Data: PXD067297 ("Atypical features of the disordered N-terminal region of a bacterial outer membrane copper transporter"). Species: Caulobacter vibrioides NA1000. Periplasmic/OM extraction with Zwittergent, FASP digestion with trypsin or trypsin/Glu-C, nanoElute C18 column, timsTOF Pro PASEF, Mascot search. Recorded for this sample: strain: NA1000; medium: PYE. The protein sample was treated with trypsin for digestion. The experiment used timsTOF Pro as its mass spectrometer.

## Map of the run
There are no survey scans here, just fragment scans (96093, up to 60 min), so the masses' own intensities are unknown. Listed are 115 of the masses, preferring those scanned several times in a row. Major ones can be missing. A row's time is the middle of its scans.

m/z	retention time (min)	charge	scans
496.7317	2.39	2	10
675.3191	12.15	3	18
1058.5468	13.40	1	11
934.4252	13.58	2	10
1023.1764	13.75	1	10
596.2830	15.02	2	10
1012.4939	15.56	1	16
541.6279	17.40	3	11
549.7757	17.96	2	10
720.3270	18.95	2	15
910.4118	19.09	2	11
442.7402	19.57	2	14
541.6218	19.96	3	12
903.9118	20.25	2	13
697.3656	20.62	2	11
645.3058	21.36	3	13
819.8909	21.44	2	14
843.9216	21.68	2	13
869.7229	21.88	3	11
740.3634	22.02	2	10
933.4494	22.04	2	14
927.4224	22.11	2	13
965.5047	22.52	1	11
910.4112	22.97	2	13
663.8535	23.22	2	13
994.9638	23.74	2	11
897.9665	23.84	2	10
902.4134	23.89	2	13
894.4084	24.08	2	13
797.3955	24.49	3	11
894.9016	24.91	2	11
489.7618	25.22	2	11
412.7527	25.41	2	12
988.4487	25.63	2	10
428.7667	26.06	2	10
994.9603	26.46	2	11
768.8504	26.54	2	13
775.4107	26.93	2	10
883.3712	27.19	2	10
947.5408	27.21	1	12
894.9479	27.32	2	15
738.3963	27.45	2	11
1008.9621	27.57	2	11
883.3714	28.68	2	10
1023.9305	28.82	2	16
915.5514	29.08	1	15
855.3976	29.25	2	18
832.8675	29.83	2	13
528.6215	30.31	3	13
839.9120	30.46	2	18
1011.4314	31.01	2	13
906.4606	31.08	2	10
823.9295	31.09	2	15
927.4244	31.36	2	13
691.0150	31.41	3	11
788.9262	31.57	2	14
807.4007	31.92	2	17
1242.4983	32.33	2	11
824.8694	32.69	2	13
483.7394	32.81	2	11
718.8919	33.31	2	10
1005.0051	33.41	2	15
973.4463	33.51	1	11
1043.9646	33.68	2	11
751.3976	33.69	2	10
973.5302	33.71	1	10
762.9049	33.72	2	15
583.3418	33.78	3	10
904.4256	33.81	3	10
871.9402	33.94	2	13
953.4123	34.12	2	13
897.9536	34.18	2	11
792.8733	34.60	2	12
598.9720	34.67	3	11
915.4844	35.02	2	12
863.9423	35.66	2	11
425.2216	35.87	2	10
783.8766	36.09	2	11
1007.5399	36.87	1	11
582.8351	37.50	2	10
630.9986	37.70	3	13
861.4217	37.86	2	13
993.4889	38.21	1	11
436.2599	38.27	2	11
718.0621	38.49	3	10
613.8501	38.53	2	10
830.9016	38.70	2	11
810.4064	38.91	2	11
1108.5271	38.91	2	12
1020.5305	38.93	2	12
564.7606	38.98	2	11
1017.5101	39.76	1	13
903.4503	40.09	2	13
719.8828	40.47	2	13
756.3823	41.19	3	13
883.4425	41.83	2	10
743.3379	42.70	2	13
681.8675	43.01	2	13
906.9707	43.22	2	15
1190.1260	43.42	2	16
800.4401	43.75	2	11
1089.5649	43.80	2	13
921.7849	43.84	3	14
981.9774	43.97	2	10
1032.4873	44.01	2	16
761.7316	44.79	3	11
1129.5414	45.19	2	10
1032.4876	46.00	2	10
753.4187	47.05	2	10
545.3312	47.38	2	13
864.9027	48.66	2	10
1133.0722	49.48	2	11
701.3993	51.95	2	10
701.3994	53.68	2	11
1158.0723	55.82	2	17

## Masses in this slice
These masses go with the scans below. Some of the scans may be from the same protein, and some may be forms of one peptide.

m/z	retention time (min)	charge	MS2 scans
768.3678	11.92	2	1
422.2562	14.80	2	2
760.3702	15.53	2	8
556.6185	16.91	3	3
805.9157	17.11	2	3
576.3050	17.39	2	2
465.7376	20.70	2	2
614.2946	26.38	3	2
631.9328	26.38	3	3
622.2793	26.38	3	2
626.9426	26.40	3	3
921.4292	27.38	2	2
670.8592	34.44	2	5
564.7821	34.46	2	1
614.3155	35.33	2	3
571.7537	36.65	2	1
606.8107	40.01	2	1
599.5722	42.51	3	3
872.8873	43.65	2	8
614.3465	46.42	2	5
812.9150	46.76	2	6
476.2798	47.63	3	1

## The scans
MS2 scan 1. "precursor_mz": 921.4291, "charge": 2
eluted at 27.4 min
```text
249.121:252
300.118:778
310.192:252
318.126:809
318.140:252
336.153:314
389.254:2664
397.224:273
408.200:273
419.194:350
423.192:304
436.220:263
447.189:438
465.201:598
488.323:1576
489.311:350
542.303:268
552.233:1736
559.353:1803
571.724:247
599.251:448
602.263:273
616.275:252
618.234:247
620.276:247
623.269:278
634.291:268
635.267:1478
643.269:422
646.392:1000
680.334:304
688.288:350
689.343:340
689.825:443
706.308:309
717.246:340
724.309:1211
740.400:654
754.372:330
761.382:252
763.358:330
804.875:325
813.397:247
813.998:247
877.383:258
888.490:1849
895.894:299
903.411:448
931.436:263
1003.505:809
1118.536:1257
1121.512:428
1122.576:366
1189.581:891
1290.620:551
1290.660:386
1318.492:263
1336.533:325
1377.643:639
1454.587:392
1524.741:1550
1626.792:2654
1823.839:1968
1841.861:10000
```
Putative IDs:
* SQ(deam)TFSTADDNQSAVTIR [very likely, 95%]
From: Chaperone protein DnaK (dnaK, P20442)
Interpreted peaks: y3 at 389.254 | y4 at 488.323 | y5 at 559.353 | y6 at 646.392 | y8 at 888.490 | y9 at 1003.505 | y10 at 1118.536 | y11 at 1189.581 | y12 at 1290.620 | y13 at 1377.643 | y13++ at 689.343 | y14 at 1524.741 | y15++ at 813.397 | b3 at 318.126 | b4 at 465.201 | b5 at 552.233 | b7 at 724.309 | y13-H2O++ at 680.334 | y15-NH3++ at 804.875 | b3-H2O at 300.118 | b4-H2O at 447.189 | b6-H2O at 635.267 | b7-H2O at 706.308 | b13-H2O at 1336.533 | precursor at 1841.861 | int TF at 249.121 | int TFS at 336.153

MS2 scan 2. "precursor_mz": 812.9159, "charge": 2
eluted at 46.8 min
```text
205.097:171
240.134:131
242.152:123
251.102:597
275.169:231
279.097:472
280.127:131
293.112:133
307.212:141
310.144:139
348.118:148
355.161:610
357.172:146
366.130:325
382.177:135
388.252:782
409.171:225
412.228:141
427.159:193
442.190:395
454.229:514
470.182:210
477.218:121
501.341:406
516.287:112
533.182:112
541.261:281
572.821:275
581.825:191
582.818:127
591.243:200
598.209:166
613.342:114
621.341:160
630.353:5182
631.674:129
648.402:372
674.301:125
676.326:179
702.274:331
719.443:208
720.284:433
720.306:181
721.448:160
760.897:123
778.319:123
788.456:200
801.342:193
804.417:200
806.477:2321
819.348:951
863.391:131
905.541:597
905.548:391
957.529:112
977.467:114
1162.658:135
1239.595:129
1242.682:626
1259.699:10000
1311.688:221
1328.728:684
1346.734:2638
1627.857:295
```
Putative IDs:
* DYSPQEVSAFILQK [near certain, 99%]
From: Chaperone protein DnaK (dnaK, P20442)
Interpreted peaks: y2 at 275.169 | y3 at 388.252 | y4 at 501.341 | y5 at 648.402 | y6 at 719.443 | y7 at 806.477 | y8 at 905.548 | y10 at 1162.658 | y10++ at 581.825 | y11 at 1259.699 | y11++ at 630.353 | y12 at 1346.734 | b2 at 279.097 | b3 at 366.130 | b5 at 591.243 | b6 at 720.284 | b7 at 819.348 | y7-H2O at 788.456 | y10-H2O++ at 572.821 | y11-NH3 at 1242.682 | y11-H2O++ at 621.341 | y12-H2O at 1328.728 | b3-H2O at 348.118 | b6-H2O at 702.274 | b7-H2O at 801.342 | a2 at 251.102 | int PQE at 355.161 | int SPQE at 442.190 | int PQEV at 454.229 | int PQEVS at 541.261

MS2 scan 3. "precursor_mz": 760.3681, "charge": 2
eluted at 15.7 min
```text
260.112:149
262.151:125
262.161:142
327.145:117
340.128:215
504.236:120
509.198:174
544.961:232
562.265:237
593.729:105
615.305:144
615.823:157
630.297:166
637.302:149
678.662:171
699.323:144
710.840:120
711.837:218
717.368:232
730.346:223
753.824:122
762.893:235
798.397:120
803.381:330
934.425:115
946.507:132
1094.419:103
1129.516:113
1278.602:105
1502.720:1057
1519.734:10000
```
Putative IDs:
* VFQGERPMAQDNK [very likely, 90%]
From: Chaperone protein DnaK (dnaK, P20442)
Interpreted peaks: y4 at 504.236 | y7 at 803.381 | y11++ at 637.302 | y12++ at 710.840 | b6 at 717.368 | b11++ at 630.297 | precursor at 1519.734

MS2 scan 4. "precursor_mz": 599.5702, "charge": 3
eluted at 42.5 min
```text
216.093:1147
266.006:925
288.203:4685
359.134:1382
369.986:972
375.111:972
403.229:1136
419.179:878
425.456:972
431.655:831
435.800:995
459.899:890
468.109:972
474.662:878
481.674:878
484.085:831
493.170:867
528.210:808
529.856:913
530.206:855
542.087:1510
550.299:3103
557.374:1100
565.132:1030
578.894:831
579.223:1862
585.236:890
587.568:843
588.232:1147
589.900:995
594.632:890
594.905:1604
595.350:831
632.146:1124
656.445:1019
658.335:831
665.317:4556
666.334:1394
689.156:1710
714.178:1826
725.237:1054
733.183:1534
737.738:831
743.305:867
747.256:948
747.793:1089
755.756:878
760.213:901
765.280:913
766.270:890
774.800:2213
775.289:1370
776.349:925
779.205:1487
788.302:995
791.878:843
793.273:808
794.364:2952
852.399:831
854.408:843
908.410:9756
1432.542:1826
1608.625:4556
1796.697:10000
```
Putative IDs:
* STNGDTFLGGEDFDLR + an iron(III) ion in place of three protons (+52.911 Da) (site open) [very likely, 90%]
From: Chaperone protein DnaK (dnaK, P20442)
Interpreted peaks: y2 at 288.203 | y3 at 403.229 | y4 at 550.299 | y5 at 665.317 | y6 at 794.364 | y8 at 908.410 | y13++ at 747.793 | y14 at 1608.625 | y6-H2O at 776.349 | precursor at 1796.697

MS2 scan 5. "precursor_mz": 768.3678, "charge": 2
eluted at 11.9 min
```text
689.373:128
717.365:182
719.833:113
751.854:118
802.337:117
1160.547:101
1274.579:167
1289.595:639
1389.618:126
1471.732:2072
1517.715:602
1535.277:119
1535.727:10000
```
Putative IDs:
* VFQGERPM(ox)AQDNK [very likely, 90%]
From: Chaperone protein DnaK (dnaK, P20442)
Interpreted peaks: y11 at 1289.595 | b6 at 717.365 | b10 at 1160.547 | b12 at 1389.618 | y7-NH3 at 802.337 | a6 at 689.373 | precursor at 1535.727

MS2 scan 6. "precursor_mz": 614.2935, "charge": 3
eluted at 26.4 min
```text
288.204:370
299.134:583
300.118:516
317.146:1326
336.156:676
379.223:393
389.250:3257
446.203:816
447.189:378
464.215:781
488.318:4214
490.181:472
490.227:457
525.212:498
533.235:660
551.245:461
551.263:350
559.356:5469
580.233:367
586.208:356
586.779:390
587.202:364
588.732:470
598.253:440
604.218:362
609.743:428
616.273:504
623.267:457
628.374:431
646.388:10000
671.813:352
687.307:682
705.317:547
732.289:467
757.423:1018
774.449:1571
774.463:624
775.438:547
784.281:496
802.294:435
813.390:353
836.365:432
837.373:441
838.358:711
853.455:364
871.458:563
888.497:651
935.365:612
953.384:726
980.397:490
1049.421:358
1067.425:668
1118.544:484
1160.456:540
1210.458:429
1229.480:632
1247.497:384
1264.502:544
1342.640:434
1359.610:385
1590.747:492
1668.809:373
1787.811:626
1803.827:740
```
Relative to scan 1, this peptide measures about 0.98 Da lighter. Recurring here: scan 1's y3, y4, y5, y6, y8, y10 and y15++. Shifted by that mass: scan 1's b3 to 317.146, b4 to 464.215, b5 to 551.245.
Putative IDs:
* SQTFSTADDNQSAVTIR [near certain, 99%]
From: Chaperone protein DnaK (dnaK, P20442)
Interpreted peaks: y2 at 288.204 | y3 at 389.250 | y4 at 488.318 | y5 at 559.356 | y6 at 646.388 | y7 at 774.449 | y8 at 888.497 | y10 at 1118.544 | y15++ at 813.390 | b3 at 317.146 | b4 at 464.215 | b5 at 551.245 | b8 at 838.358 | b9 at 953.384 | b10 at 1067.425 | y6-H2O at 628.374 | y7-NH3 at 757.423 | y8-NH3 at 871.458 | y10-NH3++ at 551.263 | y11-NH3++ at 586.779 | b3-H2O at 299.134 | b3-NH3 at 300.118 | b4-H2O at 446.203 | b4-NH3 at 447.189 | b5-H2O at 533.235 | b7-H2O at 705.317 | b9-H2O at 935.365 | b10-H2O at 1049.421 | b12-H2O at 1264.502 | int TFS at 336.156

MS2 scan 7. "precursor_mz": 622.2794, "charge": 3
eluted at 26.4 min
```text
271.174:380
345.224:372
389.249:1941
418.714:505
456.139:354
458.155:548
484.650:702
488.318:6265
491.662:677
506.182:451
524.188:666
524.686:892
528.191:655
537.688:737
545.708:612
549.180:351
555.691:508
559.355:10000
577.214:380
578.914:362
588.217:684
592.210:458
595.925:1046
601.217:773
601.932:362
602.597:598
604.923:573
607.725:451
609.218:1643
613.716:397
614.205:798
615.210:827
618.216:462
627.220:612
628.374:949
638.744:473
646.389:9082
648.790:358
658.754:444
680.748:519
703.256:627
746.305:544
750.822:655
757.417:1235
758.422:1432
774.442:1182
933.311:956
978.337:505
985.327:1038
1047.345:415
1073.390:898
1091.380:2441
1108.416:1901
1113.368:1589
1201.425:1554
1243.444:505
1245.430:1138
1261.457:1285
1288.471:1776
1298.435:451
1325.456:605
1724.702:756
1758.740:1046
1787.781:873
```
Putative IDs:
* SQTFSTADDNQSAVTIR plus an aluminium ion in place of three protons (+23.958 Da), site not determined [toss-up, 40%]
From: Chaperone protein DnaK (dnaK, P20442), if the peptide is right
Interpreted peaks: y3 at 389.249 | y4 at 488.318 | y5 at 559.355 | y6 at 646.389 | y7 at 774.442 | b10 at 1091.380 | y2-NH3 at 271.174 | y6-H2O at 628.374 | y7-NH3 at 757.417 | y12-H2O++ at 648.790 | b11-H2O at 1201.425 | b12-H2O at 1288.471

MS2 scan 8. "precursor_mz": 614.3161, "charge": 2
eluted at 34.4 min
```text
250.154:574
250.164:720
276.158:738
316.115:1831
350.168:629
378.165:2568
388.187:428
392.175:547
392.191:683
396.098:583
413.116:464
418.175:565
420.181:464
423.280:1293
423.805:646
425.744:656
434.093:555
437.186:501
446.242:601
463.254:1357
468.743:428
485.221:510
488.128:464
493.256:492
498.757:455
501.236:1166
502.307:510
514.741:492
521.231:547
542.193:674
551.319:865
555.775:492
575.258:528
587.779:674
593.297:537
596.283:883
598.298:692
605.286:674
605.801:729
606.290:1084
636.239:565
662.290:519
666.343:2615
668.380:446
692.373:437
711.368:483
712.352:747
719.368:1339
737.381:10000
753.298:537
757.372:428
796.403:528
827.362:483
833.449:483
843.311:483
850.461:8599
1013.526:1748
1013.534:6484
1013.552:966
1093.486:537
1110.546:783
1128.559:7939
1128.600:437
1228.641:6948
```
Putative IDs:
* VDYLADEFKK [near certain, 99%]
From: Chaperone protein DnaK (dnaK, P20442)
Interpreted peaks: y4 at 551.319 | y5 at 666.343 | y6 at 737.381 | y7 at 850.461 | y7++ at 425.744 | y8 at 1013.534 | y9 at 1128.559 | b3 at 378.165 | y6-H2O at 719.368 | y7-NH3 at 833.449 | y8-NH3++ at 498.757 | y9-H2O at 1110.546 | y9-H2O++ at 555.775 | a3 at 350.168 | precursor-NH3++ at 605.801 | int ADE at 316.115

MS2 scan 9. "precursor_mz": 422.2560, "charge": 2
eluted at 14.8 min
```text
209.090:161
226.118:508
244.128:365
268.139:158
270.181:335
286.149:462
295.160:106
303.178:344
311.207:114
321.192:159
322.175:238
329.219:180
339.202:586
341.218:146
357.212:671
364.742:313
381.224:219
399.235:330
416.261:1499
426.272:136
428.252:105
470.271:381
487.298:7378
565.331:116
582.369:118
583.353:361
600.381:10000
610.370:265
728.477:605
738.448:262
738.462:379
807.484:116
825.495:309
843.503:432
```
Putative IDs:
* DKLALQR [near certain, 99%]
From: Chaperone protein DnaK (dnaK, P20442)
Interpreted peaks: y2 at 303.178 | y3 at 416.261 | y4 at 487.298 | y5 at 600.381 | y6 at 728.477 | y6++ at 364.742 | b2 at 244.128 | b3 at 357.212 | b4 at 428.252 | y2-NH3 at 286.149 | y3-NH3 at 399.235 | y4-NH3 at 470.271 | y5-NH3 at 583.353 | b2-H2O at 226.118 | b3-H2O at 339.202 | a3 at 329.219 | precursor at 843.503 | int LALQ at 426.272

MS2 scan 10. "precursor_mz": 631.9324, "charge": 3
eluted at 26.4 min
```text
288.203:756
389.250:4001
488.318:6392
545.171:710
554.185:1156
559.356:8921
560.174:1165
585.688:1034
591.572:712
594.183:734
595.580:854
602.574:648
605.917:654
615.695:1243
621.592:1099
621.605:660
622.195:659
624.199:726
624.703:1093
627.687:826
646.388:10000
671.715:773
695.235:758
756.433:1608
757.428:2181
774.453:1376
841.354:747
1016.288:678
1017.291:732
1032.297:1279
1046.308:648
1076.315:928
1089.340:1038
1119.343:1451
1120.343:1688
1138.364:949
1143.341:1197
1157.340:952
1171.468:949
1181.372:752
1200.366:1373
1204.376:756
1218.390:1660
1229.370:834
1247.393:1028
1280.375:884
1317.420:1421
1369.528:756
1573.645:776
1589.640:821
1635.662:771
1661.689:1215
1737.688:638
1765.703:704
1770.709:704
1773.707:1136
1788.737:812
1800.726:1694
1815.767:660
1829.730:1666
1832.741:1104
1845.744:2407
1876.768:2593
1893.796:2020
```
Putative IDs:
* SQTFSTADDNQSAVTIR + an iron(III) ion in place of three protons (+52.911 Da) (site open) [toss-up, 40%]
From: Chaperone protein DnaK (dnaK, P20442), if the peptide is right
Interpreted peaks: y2 at 288.203 | y3 at 389.250 | y4 at 488.318 | y5 at 559.356 | y6 at 646.388 | y7 at 774.453 | b10 at 1120.343 | y7-H2O at 756.433 | y7-NH3 at 757.428 | y16-H2O at 1788.737 | b12-H2O at 1317.420

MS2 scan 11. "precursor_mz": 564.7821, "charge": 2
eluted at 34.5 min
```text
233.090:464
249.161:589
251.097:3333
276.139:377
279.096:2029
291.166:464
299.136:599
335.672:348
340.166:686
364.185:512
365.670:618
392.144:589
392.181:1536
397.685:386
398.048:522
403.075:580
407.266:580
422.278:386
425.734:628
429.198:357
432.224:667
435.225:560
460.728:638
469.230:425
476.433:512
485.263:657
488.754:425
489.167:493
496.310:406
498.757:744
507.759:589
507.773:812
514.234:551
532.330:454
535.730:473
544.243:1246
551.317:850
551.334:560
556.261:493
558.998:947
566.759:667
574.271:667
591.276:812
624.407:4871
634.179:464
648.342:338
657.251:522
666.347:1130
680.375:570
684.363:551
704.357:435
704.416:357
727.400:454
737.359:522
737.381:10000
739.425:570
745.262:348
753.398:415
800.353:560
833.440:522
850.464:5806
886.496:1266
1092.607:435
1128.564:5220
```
Against scan 8, this peptide measures about 99.07 Da lighter. Recurring here: that scan's y4, y5, y6, y7 and y7++. Moved by the same mass: that scan's b3 to 279.096 (b2 here).
Putative IDs:
* DYLADEFKK [near certain, 99%]
From: Chaperone protein DnaK (dnaK, P20442)
Interpreted peaks: y3 at 422.278 | y4 at 551.317 | y5 at 666.347 | y6 at 737.381 | y7 at 850.464 | y7++ at 425.734 | b2 at 279.096 | b3 at 392.181 | y5-H2O at 648.342 | y7-NH3 at 833.440 | y8-NH3++ at 498.757 | a3 at 364.185 | precursor-NH3++ at 556.261 | int DEF at 392.144 | int LADE at 429.198

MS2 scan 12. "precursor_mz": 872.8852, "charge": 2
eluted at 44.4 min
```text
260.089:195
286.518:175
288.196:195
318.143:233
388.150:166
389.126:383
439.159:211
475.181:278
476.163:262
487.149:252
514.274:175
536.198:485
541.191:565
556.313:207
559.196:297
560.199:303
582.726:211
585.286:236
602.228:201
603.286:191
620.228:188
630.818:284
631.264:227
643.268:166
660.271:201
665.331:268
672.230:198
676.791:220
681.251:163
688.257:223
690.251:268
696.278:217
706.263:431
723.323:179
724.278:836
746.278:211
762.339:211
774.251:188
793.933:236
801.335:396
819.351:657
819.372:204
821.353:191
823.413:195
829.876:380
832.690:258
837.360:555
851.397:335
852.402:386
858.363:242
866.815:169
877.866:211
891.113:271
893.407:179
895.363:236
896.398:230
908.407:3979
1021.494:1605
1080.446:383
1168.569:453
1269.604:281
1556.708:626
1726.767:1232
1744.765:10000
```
Compared with scan 4, this peptide measures about 51.93 Da lighter. The peaks in common include scan 4's y5 and y8. Shifted by that mass: scan 4's y14 to 1556.708.
Putative IDs:
* STN(deam)GDTFLGGEDFDLR [very likely, 85%]
From: Chaperone protein DnaK (dnaK, P20442)
Interpreted peaks: y5 at 665.331 | y7 at 851.397 | y8 at 908.407 | y9 at 1021.494 | y10 at 1168.569 | y11 at 1269.604 | y14 at 1556.708 | b5 at 476.163 | b7 at 724.278 | b8 at 837.360 | b11 at 1080.446 | b6-H2O at 559.196 | b7-H2O at 706.263 | b8-H2O at 819.351 | a7 at 696.278 | precursor at 1744.765

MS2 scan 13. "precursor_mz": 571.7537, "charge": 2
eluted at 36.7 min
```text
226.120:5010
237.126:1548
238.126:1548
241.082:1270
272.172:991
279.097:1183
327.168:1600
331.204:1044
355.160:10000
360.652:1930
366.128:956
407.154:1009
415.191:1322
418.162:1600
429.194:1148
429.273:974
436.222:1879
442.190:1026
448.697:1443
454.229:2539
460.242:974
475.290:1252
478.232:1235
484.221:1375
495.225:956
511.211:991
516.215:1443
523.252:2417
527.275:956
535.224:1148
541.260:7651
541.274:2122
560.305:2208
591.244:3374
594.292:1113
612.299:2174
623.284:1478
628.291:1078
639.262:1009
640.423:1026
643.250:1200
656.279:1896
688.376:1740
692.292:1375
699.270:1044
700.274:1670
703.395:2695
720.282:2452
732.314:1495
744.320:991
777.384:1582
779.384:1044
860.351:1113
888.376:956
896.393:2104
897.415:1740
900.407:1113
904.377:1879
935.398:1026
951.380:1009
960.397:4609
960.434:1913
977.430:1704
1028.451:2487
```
Against scan 2, this peptide measures about 482.32 Da lighter. Recurring here: that scan's b2, b3, b5 and b6. Shifted by that mass: that scan's y6 to 237.126 (y2 here), y11 to 777.384 (y7 here).
Putative IDs:
* DYSPQEVSAF [near certain, 99%]
From: Chaperone protein DnaK (dnaK, P20442)
Interpreted peaks: y2 at 237.126 | y7 at 777.384 | b2 at 279.097 | b3 at 366.128 | b5 at 591.244 | b6 at 720.282 | b9 at 977.430 | b8-H2O at 888.376 | b9-NH3 at 960.397 | a6 at 692.292

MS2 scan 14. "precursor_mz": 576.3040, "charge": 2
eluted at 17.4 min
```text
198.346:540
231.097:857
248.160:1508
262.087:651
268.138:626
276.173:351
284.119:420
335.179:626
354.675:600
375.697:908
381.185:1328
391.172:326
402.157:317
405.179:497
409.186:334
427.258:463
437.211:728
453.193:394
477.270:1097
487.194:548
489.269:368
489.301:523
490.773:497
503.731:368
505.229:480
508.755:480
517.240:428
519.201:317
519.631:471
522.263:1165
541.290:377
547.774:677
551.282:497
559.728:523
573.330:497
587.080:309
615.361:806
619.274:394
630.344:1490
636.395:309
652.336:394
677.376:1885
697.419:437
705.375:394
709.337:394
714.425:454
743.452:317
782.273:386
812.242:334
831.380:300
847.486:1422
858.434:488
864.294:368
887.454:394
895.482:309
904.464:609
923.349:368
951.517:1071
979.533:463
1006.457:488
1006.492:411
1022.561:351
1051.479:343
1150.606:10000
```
Putative IDs:
* AEAHLGEPVTK [near certain, 98%]
From: Chaperone protein DnaK (dnaK, P20442)
Interpreted peaks: y2 at 248.160 | y5 at 573.330 | y6 at 630.344 | y9 at 951.517 | b4 at 409.186 | b5 at 522.263 | b7++ at 354.675 | b9 at 904.464 | y4-NH3 at 427.258 | b4-H2O at 391.172

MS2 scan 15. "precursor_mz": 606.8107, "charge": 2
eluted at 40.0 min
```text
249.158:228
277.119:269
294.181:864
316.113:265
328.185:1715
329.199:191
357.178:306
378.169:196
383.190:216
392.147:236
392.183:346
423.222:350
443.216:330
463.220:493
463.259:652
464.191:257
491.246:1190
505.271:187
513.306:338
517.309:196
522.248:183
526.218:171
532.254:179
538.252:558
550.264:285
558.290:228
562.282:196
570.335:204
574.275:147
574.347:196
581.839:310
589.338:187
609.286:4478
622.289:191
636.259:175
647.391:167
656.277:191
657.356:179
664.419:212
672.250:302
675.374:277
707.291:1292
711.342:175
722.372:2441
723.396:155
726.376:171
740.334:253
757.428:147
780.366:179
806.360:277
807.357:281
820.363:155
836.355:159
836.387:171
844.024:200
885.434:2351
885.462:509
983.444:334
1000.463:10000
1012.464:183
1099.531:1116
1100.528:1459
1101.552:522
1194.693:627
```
Putative IDs:
* IVDYLADEFK [near certain, 99%]
From: Chaperone protein DnaK (dnaK, P20442)
Interpreted peaks: y2 at 294.181 | y3 at 423.222 | y4 at 538.252 | y5 at 609.286 | y6 at 722.372 | y7 at 885.434 | y7++ at 443.216 | y8 at 1000.463 | y9 at 1099.531 | y9++ at 550.264 | b3 at 328.185 | b4 at 491.246 | b6 at 675.374 | y8-NH3 at 983.444 | b6-H2O at 657.356 | int EF at 277.119 | int ADE at 316.113 | int DEF at 392.147 | int DYL at 392.183 | int DYLA at 463.220 | y9 13C at 1100.528

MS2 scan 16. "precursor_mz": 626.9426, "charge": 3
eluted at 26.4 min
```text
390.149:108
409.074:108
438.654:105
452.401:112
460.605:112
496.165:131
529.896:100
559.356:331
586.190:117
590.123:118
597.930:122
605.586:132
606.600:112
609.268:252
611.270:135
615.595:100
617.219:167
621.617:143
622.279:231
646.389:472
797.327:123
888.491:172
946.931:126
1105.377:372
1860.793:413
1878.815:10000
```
Putative IDs:
* SQTFSTADDNQSAVTIR with a calcium ion in place of two protons (+37.947 Da) (unlocalised) [toss-up, 40%]
From: Chaperone protein DnaK (dnaK, P20442), if the peptide is right
Interpreted peaks: y5 at 559.356 | y6 at 646.389 | y8 at 888.491 | y16+++ at 597.930 | b10 at 1105.377 | precursor at 1878.815

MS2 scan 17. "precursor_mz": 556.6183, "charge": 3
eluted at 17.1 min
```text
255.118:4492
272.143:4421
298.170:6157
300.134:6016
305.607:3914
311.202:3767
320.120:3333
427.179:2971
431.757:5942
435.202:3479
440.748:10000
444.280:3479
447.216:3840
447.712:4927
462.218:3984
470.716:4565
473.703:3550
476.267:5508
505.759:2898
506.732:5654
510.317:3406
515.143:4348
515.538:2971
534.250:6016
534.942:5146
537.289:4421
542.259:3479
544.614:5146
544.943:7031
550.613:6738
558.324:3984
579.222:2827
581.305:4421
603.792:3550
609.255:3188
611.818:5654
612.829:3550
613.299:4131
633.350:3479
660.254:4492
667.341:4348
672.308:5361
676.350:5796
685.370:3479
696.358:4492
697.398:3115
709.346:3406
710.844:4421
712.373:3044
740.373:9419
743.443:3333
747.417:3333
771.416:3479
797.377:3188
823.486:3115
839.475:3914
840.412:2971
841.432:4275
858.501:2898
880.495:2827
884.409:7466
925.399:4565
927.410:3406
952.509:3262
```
Putative IDs:
* MK(cam)EAAEAHLGEPVTK [toss-up, 60%]
From: Chaperone protein DnaK (dnaK, P20442), if the peptide is right
Interpreted peaks: y4 at 444.280 | y7 at 743.443 | y8 at 880.495 | y8++ at 440.748 | y9++ at 476.267 | y12++ at 611.818 | y13++ at 676.350 | b13++ at 710.844 | y13-H2O++ at 667.341 | b2-NH3 at 300.134 | b11-H2O++ at 603.792 | precursor-H2O+++ at 550.613

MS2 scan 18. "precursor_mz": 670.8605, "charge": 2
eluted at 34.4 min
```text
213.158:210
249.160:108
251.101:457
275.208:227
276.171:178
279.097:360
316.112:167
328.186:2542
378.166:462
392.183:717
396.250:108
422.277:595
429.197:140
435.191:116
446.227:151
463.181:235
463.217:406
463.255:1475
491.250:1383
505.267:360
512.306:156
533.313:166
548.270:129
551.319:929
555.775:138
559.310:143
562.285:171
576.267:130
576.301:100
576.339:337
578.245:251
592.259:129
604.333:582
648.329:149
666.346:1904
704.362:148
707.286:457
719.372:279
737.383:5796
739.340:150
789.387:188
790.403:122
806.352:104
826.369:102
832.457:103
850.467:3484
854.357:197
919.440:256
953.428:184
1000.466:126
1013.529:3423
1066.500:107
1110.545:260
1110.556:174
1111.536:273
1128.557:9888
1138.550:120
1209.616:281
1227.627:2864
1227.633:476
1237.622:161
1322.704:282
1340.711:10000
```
Against scan 8, this peptide measures about 113.09 Da heavier. Recurring here: that scan's y4, y5, y6, y7, y8 and y9. Moved by the same mass: that scan's b3 to 491.250 (b4 here).
Putative IDs:
* IVDYLADEFKK [near certain, 99%]
From: Chaperone protein DnaK (dnaK, P20442)
Interpreted peaks: y2 at 275.208 | y3 at 422.277 | y4 at 551.319 | y5 at 666.346 | y6 at 737.383 | y7 at 850.467 | y8 at 1013.529 | y9 at 1128.557 | y10 at 1227.627 | b2 at 213.158 | b3 at 328.186 | b4 at 491.250 | b5 at 604.333 | b7 at 790.403 | b8 at 919.440 | b9 at 1066.500 | y4-H2O at 533.313 | y5-H2O at 648.329 | y6-H2O at 719.372 | y7-H2O at 832.457 | y9-H2O at 1110.545 | y9-NH3 at 1111.536 | y9-H2O++ at 555.775 | y10-H2O at 1209.616 | a4 at 463.255 | a5 at 576.339 | precursor at 1340.711 | int DY-CO at 251.101 | int FK at 276.171 | int DY at 279.097 | int ADE at 316.112 | int VDY at 378.166 | int DYL at 392.183 | int LADE at 429.197 | int ADEF at 463.181 | int DYLA at 463.217

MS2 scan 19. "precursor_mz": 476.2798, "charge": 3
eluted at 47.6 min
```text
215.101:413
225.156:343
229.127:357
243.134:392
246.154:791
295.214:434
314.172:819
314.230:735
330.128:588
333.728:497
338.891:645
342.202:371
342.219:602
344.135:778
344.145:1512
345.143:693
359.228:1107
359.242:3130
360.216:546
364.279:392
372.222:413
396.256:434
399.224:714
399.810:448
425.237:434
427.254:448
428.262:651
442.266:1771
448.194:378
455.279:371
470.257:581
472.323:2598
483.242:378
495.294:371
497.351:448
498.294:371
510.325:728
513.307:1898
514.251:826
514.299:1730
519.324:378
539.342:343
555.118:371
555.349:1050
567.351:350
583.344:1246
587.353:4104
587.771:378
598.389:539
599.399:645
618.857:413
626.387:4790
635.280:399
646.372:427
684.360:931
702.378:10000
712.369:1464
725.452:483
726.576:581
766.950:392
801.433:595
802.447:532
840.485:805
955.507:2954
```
Putative IDs:
* AKLEALVDDLIAR [near certain, 99%]
From: Chaperone protein DnaK (dnaK, P20442)
Interpreted peaks: y2 at 246.154 | y3 at 359.242 | y4 at 472.323 | y5 at 587.353 | y6 at 702.378 | y7 at 801.433 | b4 at 442.266 | b5 at 513.307 | b6 at 626.387 | b7 at 725.452 | b8 at 840.485 | b9 at 955.507 | y2-NH3 at 229.127 | y3-NH3 at 342.219 | y6-H2O at 684.360 | b3-H2O at 295.214 | b4-NH3 at 425.237 | b5-H2O at 495.294 | a6 at 598.389 | int VD at 215.101 | int LE at 243.134 | int LEA at 314.172 | int VDD at 330.128 | int DLI at 342.202 | int DDL at 344.145 | int ALVD at 399.224 | int LEAL at 427.254

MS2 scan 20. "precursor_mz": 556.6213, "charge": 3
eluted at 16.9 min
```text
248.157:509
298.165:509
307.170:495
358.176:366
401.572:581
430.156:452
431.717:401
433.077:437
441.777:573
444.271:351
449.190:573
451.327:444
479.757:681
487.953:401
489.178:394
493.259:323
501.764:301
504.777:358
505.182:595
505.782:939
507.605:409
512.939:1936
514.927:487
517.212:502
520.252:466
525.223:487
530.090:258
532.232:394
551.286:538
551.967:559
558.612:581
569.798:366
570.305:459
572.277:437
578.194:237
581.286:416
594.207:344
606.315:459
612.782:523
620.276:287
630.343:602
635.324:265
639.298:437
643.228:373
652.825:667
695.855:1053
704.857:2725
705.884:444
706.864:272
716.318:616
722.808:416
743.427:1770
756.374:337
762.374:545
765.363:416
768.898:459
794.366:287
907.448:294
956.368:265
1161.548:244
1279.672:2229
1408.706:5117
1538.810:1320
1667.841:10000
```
Putative IDs:
* MKEAAEAH(cam)LGEPVTK [likely, 70%]
From: Chaperone protein DnaK (dnaK, P20442), if the peptide is right
Interpreted peaks: y2 at 248.157 | y6 at 630.343 | y7 at 743.427 | y9++ at 504.777 | y12 at 1279.672 | y13 at 1408.706 | y13++ at 704.857 | y14++ at 768.898 | y14+++ at 512.939 | b11++ at 612.782 | y13-H2O++ at 695.855 | precursor at 1667.841

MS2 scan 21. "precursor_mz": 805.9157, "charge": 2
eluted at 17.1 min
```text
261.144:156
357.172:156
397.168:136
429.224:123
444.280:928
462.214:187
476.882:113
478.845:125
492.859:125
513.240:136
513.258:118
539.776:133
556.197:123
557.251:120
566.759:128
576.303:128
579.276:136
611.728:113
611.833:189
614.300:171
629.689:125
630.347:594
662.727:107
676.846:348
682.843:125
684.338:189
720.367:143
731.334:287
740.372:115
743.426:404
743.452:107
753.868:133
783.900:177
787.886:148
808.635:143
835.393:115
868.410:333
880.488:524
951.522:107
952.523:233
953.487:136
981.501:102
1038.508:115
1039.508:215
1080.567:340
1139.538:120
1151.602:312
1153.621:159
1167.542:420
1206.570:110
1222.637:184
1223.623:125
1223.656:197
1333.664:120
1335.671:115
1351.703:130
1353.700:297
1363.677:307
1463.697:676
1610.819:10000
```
Against scan 14, this peptide measures about 459.22 Da heavier. Shared peaks include that scan's y6 and y9. Shifted by that mass: that scan's b4 to 868.410 (b8 here), b5 to 981.501 (b9 here), b9 to 1363.677 (b13 here).
Putative IDs:
* MKEAAEAHLGEPVTK [near certain, 99%]
From: Chaperone protein DnaK (dnaK, P20442)
Interpreted peaks: y4 at 444.280 | y6 at 630.347 | y7 at 743.426 | y8 at 880.488 | y9 at 951.522 | y10 at 1080.567 | y11 at 1151.602 | y11++ at 576.303 | y12 at 1222.637 | y12++ at 611.833 | y13 at 1351.703 | b7 at 731.334 | b8 at 868.410 | b9 at 981.501 | b10 at 1038.508 | b11 at 1167.542 | b13 at 1363.677 | y13-H2O at 1333.664 | b5-H2O at 513.258 | b7-H2O++ at 357.172 | a9 at 953.487 | a13 at 1335.671 | precursor at 1610.819

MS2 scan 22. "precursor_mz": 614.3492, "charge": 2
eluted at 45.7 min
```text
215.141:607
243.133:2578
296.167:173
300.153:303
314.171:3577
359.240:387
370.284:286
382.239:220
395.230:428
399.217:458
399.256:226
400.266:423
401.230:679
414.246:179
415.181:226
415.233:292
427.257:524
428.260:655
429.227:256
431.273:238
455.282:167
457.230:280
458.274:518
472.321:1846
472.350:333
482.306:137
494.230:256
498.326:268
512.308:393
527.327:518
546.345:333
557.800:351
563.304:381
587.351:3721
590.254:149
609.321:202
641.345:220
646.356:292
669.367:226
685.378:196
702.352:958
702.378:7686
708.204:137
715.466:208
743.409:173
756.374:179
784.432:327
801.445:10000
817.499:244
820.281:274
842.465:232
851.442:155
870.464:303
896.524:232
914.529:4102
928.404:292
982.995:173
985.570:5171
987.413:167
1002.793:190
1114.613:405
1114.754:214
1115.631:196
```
Against scan 19, this peptide measures about 199.13 Da lighter. Shared peaks include scan 19's y3, y4, y5, y6 and y7. Shifted by that mass: that scan's b4 to 243.133 (b2 here), b5 to 314.171 (b3 here), b6 to 427.257 (b4 here), b8 to 641.345 (b6 here), b9 to 756.374 (b7 here).
Putative IDs:
* LEALVDDLIAR [near certain, 99%]
From: Chaperone protein DnaK (dnaK, P20442)
Interpreted peaks: y3 at 359.240 | y4 at 472.321 | y5 at 587.351 | y6 at 702.378 | y7 at 801.445 | y7++ at 401.230 | y8 at 914.529 | y9 at 985.570 | y10 at 1114.613 | y10++ at 557.800 | b2 at 243.133 | b3 at 314.171 | b4 at 427.257 | b6 at 641.345 | b7 at 756.374 | y7-NH3 at 784.432 | y8-H2O at 896.524 | b8-H2O at 851.442 | a2 at 215.141 | int DDLI at 457.230

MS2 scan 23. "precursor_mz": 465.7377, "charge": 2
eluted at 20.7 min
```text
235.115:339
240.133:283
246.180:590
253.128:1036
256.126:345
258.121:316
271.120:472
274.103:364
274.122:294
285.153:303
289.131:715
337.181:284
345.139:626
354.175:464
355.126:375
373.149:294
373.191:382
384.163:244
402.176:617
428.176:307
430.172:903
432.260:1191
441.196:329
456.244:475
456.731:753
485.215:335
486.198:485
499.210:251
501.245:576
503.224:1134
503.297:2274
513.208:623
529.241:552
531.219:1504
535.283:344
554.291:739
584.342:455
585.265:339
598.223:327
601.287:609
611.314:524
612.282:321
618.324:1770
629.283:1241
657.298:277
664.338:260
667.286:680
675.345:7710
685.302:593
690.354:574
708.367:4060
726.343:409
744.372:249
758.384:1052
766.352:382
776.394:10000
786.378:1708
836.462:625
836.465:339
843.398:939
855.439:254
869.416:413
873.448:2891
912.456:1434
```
Putative IDs:
* GPTGDAWVK [near certain, 99%]
From: Chaperone protein DnaK (dnaK, P20442)
Interpreted peaks: y2 at 246.180 | y3 at 432.260 | y4 at 503.297 | y5 at 618.324 | y6 at 675.345 | y7 at 776.394 | y8 at 873.448 | b3 at 256.126 | b5 at 428.176 | b6 at 499.210 | b7 at 685.302 | y5-NH3 at 601.287 | y7-H2O at 758.384 | y8-H2O at 855.439 | b7-H2O at 667.286 | b8-H2O at 766.352 | a7 at 657.298 | precursor-H2O++ at 456.731 | int AW at 258.121 | int TGD at 274.103 | int TGDA at 345.139 | int DAW at 373.149 | int GDAW at 430.172

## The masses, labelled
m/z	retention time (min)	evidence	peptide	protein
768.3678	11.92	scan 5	VFQGERPM(ox)AQDNK	dnaK
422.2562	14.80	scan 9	DKLALQR	dnaK
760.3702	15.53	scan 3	VFQGERPMAQDNK	dnaK
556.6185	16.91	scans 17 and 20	MKEAAEAH(cam)LGEPVTK (uncertain)	dnaK, if the peptide is right
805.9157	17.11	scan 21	MKEAAEAHLGEPVTK	dnaK
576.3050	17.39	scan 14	AEAHLGEPVTK	dnaK
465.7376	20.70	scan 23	GPTGDAWVK	dnaK
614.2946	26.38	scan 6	SQTFSTADDNQSAVTIR	dnaK
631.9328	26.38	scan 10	SQTFSTADDNQSAVTIR with an iron(III) ion in place of three protons (+52.911 Da); the site is not settled (only a guess)	dnaK, if the peptide is right
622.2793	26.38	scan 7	SQTFSTADDNQSAVTIR plus an aluminium ion in place of three protons (+23.958 Da), site not determined (only a guess)	dnaK, if the peptide is right
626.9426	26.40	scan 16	SQTFSTADDNQSAVTIR plus a calcium ion in place of two protons (+37.947 Da), site not determined (only a guess)	dnaK, if the peptide is right
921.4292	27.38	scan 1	SQ(deam)TFSTADDNQSAVTIR	dnaK
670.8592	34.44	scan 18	IVDYLADEFKK	dnaK
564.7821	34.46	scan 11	DYLADEFKK	dnaK
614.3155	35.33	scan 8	VDYLADEFKK	dnaK
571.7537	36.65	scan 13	DYSPQEVSAF	dnaK
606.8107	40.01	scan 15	IVDYLADEFK	dnaK
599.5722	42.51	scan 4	STNGDTFLGGEDFDLR with an iron(III) ion in place of three protons (+52.911 Da); the site is not settled	dnaK
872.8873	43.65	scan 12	STN(deam)GDTFLGGEDFDLR	dnaK
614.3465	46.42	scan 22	LEALVDDLIAR	dnaK
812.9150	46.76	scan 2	DYSPQEVSAFILQK	dnaK
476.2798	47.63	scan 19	AKLEALVDDLIAR	dnaK

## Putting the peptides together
- Scans 1, 2, 3, 4, 5, 6, 8, 9, 11, 12, 13, 14, 15, 18, 19, 21, 22 and 23: 15 peptides of Chaperone protein DnaK (dnaK, P20442). These scans cover residues 96-104, 109-137, 215-241, 250-256, 298-310 and 418-447 of its 631 residues. Scans 7, 10, 16, 17 and 20 may belong here too.